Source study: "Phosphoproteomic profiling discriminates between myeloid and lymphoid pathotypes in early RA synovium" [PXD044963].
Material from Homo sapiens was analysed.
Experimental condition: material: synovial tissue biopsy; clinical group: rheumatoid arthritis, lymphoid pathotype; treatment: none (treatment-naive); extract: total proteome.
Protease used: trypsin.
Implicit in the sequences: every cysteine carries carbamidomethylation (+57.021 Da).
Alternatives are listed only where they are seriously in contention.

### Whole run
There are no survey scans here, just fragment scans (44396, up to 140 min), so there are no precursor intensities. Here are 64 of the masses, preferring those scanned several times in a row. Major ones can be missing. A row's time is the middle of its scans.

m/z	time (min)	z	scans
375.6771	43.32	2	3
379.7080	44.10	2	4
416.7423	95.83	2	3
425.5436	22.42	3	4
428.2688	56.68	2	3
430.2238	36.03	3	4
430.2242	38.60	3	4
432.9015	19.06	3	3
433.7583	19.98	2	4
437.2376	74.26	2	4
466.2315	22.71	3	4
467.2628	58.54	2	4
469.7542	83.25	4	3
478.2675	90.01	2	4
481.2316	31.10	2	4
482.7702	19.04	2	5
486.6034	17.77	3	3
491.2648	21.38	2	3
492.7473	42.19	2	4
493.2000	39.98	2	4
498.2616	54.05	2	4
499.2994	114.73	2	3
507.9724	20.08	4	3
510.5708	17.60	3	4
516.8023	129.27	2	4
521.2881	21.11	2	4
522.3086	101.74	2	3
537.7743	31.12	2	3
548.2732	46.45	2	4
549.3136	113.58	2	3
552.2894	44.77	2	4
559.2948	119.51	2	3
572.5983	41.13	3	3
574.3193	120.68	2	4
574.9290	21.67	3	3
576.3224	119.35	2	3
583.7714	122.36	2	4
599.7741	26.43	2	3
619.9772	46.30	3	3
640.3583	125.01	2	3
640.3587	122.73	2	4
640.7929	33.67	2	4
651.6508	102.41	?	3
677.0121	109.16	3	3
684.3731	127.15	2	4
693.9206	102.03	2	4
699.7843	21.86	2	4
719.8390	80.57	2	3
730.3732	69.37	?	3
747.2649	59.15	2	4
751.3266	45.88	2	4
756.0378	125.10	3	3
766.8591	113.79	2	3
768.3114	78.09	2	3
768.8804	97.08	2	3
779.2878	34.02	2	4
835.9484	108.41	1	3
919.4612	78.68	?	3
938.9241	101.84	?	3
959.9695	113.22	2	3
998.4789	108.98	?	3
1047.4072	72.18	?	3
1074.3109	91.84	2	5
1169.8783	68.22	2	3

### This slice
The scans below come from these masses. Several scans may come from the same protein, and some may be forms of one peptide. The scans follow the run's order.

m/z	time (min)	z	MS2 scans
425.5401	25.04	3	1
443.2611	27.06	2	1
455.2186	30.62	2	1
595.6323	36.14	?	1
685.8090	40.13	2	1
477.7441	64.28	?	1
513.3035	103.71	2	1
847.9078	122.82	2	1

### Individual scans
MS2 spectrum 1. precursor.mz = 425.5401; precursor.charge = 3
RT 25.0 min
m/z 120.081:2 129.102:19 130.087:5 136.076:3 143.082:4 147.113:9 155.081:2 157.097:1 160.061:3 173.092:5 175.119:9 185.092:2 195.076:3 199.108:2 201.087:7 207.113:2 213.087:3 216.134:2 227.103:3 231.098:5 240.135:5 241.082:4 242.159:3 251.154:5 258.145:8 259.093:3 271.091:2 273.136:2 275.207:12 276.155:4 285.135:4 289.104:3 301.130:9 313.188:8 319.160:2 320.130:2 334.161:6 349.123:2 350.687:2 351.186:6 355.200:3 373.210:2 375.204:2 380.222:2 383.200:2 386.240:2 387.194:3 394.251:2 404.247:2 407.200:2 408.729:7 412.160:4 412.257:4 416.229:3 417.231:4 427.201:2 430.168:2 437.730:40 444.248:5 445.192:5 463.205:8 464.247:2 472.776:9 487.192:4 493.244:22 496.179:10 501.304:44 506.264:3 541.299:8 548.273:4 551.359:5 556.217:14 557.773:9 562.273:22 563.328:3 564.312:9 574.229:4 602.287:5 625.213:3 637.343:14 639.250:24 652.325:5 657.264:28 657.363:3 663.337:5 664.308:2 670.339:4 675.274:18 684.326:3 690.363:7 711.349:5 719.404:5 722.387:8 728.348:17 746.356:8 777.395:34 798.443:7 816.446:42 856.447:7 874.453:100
Sequence: none found

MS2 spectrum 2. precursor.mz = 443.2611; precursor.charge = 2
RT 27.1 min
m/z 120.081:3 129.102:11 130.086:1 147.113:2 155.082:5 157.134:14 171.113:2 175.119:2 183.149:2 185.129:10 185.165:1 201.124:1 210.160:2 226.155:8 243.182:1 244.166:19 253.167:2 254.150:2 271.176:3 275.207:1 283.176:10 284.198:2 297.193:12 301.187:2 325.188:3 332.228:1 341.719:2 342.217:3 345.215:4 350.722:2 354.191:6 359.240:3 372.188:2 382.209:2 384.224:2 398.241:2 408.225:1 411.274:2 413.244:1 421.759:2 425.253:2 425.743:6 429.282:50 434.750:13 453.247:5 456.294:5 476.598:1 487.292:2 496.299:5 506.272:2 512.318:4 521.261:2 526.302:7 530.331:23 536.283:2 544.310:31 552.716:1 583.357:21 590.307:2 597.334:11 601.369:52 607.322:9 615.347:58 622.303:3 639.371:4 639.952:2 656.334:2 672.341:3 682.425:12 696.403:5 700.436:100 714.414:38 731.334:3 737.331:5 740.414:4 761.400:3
Sequence: (+43.01)-KVAGAATPK, probability 90%
From: Histone H1.3 (H1-3, P16402)
Assignments:
m/z 129.102: y1-H2O
m/z 130.086: y1-NH3
m/z 147.113: y1
m/z 226.155: y2-H2O
m/z 243.182: a2
m/z 244.166: y2
m/z 253.167: b2-H2O
m/z 254.150: b2-NH3
m/z 271.176: b2
m/z 325.188: b3-NH3
m/z 342.217: b3
m/z 345.215: y3
m/z 382.209: b4-NH3
m/z 398.241: y4-H2O
m/z 434.750: parent-NH3^2
m/z 453.247: b5-NH3
m/z 487.292: y5
m/z 526.302: y6-H2O
m/z 544.310: y6
m/z 597.334: y7-H2O
m/z 615.347: y7
m/z 696.403: y8-H2O
m/z 714.414: y8

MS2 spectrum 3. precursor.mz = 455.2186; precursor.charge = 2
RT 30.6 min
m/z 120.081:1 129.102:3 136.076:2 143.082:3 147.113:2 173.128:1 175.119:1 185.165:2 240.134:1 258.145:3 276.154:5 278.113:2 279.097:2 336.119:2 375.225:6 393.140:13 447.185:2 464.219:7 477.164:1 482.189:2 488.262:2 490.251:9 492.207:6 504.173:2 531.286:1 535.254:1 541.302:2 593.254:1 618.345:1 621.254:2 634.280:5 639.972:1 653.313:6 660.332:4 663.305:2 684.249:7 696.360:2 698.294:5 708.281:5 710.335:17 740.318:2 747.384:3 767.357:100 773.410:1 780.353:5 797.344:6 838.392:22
Sequence: AAGGYDVEK, probability 99%
From: Histone H1.5 (H1-5, P16401)
Assignments:
m/z 129.102: y1-H2O
m/z 136.076: Y immonium
m/z 143.082: b2
m/z 147.113: y1
m/z 258.145: y2-H2O
m/z 276.154: y2
m/z 278.113: internal GGY
m/z 279.097: internal YD
m/z 336.119: internal GYD
m/z 375.225: y3
m/z 393.140: internal GGYD
m/z 490.251: y4
m/z 634.280: b7
m/z 653.313: y5
m/z 710.335: y6
m/z 767.357: y7
m/z 838.392: y8

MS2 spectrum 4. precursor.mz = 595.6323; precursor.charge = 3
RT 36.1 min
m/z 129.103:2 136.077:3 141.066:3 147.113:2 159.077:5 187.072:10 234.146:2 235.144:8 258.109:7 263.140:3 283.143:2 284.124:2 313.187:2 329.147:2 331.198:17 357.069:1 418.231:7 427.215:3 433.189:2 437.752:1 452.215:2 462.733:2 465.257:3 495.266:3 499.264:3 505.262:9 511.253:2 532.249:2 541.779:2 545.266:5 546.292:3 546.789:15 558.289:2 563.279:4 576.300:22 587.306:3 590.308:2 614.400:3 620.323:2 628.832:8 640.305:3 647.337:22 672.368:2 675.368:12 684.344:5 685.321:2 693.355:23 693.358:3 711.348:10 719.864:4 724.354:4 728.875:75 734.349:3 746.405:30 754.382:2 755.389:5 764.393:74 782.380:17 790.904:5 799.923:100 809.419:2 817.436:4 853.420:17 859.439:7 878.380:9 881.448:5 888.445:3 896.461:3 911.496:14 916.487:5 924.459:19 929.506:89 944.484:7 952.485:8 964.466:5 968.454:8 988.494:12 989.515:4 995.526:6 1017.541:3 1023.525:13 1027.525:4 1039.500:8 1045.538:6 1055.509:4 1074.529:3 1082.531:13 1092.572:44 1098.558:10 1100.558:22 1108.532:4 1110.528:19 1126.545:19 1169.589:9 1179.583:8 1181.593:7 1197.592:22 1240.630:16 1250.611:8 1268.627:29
Sequence: GEAAAERPGEAAVASSPSK, probability 99%
From: Myristoylated alanine-rich C-kinase substrate (MARCKS, P29966)
Assignments:
m/z 129.103: y1-H2O
m/z 147.113: y1
m/z 159.077: a2
m/z 187.072: b2
m/z 234.146: y2
m/z 258.109: b3
m/z 284.124: internal PGE
m/z 313.187: y3-H2O
m/z 329.147: b4
m/z 331.198: y3
m/z 418.231: y4
m/z 505.262: y5
m/z 541.779: y12-H2O^2
m/z 558.289: y6-H2O
m/z 576.300: y6
m/z 620.323: y13-NH3^2
m/z 628.832: y13^2
m/z 675.368: y7
m/z 685.321: b7
m/z 693.355: y14^2
m/z 719.864: y15-H2O^2
m/z 728.875: y15^2
m/z 746.405: y8
m/z 754.382: a8
m/z 755.389: y16-H2O^2
m/z 764.393: y16^2
m/z 782.380: b8
m/z 790.904: y17-H2O^2
m/z 817.436: y9
m/z 1082.531: a12
m/z 1100.558: y12
m/z 1110.528: b12
Probable second peptide in the scan: VYEGERPLTK (2+, m/z 596.32): b2 263.140, y5 614.400, b6 734.349, y8 929.506, b8 944.484, b9 1045.538, y9 1092.572

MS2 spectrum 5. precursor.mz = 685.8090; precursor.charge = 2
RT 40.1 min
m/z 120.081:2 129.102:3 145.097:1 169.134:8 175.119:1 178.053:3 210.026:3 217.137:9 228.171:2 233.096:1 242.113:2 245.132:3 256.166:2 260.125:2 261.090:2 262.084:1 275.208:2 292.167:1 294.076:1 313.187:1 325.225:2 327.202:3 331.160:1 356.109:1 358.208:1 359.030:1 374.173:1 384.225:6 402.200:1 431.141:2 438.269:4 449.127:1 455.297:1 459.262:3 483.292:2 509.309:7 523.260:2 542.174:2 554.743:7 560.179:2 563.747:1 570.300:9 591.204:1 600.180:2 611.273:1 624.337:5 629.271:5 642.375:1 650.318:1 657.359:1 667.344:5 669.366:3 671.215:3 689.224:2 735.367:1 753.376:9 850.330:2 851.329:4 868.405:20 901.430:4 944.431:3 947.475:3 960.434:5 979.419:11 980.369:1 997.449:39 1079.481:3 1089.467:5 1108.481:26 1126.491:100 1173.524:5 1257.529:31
Sequence: LMEEDEDAYKK, probability 99%
From: Large ribosomal subunit protein uL18 (RPL5, P46777)
Assignments:
m/z 129.102: y1-H2O
m/z 217.137: a2
m/z 233.096: internal ME-CO
m/z 245.132: b2
m/z 261.090: internal ME
m/z 275.208: y2
m/z 292.167: internal YK
m/z 374.173: b3
m/z 431.141: internal DEDA
m/z 438.269: y3
m/z 509.309: y4
m/z 554.743: y9-H2O^2
m/z 563.747: y9^2
m/z 624.337: y5
m/z 629.271: y10^2
m/z 735.367: y6-H2O
m/z 753.376: y6
m/z 868.405: y7
m/z 997.449: y8
m/z 1108.481: y9-H2O
m/z 1126.491: y9
m/z 1257.529: y10

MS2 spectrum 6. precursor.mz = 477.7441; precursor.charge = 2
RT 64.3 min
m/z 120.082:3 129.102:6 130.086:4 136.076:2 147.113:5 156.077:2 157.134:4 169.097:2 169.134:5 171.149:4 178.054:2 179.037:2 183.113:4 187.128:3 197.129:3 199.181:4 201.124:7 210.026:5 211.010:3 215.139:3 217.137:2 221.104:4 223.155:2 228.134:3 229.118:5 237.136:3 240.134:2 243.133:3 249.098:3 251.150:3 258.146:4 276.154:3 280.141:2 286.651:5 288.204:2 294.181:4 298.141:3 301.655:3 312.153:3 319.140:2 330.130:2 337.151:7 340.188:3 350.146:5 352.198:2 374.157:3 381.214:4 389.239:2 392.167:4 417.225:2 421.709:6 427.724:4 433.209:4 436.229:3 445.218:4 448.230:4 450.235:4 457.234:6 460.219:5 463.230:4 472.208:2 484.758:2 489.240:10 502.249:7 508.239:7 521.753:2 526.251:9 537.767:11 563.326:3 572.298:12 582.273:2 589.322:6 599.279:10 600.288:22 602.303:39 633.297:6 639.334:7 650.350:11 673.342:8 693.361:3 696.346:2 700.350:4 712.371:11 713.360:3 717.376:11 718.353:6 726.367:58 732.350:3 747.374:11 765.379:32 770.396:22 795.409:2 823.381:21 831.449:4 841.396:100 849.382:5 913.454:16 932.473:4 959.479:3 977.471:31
Sequence: LDSYSIEK, probability 90%
From: Zinc finger protein 804B (ZNF804B, A4D1E1)
Assignments:
m/z 129.102: y1-H2O
m/z 130.086: y1-NH3
m/z 136.076: Y immonium
m/z 147.113: y1
m/z 201.124: a2
m/z 229.118: b2
m/z 258.146: y2-H2O
m/z 276.154: y2
m/z 298.141: b3-H2O
m/z 389.239: y3
m/z 639.334: y5
m/z 726.367: y6
m/z 823.381: y7-H2O
m/z 841.396: y7

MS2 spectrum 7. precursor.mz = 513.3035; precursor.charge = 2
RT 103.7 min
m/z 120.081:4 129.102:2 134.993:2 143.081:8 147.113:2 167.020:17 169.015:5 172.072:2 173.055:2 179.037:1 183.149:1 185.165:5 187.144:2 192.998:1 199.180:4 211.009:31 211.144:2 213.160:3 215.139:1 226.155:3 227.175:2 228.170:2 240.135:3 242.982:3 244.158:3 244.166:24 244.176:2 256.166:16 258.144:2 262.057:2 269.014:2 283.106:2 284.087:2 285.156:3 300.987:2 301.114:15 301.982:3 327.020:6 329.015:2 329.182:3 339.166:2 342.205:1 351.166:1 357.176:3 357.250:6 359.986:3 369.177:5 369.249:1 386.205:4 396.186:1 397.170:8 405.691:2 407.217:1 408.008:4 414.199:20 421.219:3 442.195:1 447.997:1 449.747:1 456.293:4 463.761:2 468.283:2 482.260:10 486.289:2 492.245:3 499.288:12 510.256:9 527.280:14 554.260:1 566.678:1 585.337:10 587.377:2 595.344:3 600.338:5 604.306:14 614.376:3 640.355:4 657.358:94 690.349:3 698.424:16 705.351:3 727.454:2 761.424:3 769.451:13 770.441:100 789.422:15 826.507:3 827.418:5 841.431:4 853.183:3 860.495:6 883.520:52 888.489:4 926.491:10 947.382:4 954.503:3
Sequence: (+43.01)-VILGNELPK, probability 85% / anything else, probability 15%
From: Proteasome subunit beta type-9 (PSMB9, P28065)
Assignments:
m/z 129.102: y1-H2O
m/z 143.081: b1
m/z 147.113: y1
m/z 172.072: internal GN
m/z 183.149: internal LP-CO
m/z 199.180: internal IL-CO
m/z 211.144: internal LP
m/z 226.155: y2-H2O
m/z 227.175: internal IL
m/z 228.170: a2
m/z 244.166: y2
m/z 256.166: b2
m/z 283.106: internal GNE-H2O
m/z 285.156: internal LGN
m/z 301.114: internal GNE
m/z 329.182: y6^2
m/z 339.166: internal NEL-H2O
m/z 357.176: internal NEL
m/z 357.250: y3
m/z 369.249: b3
m/z 414.199: internal LGNE
m/z 468.283: y4-H2O
m/z 486.289: y4
m/z 600.338: y5
m/z 657.358: y6
m/z 770.441: y7
m/z 883.520: y8

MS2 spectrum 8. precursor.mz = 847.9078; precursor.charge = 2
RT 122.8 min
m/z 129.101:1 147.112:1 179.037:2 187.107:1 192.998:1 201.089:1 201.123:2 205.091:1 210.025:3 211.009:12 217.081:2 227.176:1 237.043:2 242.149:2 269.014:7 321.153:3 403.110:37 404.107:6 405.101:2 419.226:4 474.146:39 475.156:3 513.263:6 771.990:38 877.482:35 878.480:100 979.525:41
Sequence: no peptide assigned

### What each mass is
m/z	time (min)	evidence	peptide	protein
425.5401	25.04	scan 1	unknown	-
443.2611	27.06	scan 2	(+43.01)-KVAGAATPK	H1-3
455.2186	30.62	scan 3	AAGGYDVEK	H1-5
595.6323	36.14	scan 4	GEAAAERPGEAAVASSPSK	MARCKS
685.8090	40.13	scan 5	LMEEDEDAYKK	RPL5
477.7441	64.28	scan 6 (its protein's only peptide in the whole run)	LDSYSIEK	ZNF804B (rests on one peptide)
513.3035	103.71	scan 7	(+43.01)-VILGNELPK	PSMB9
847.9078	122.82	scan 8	unknown	-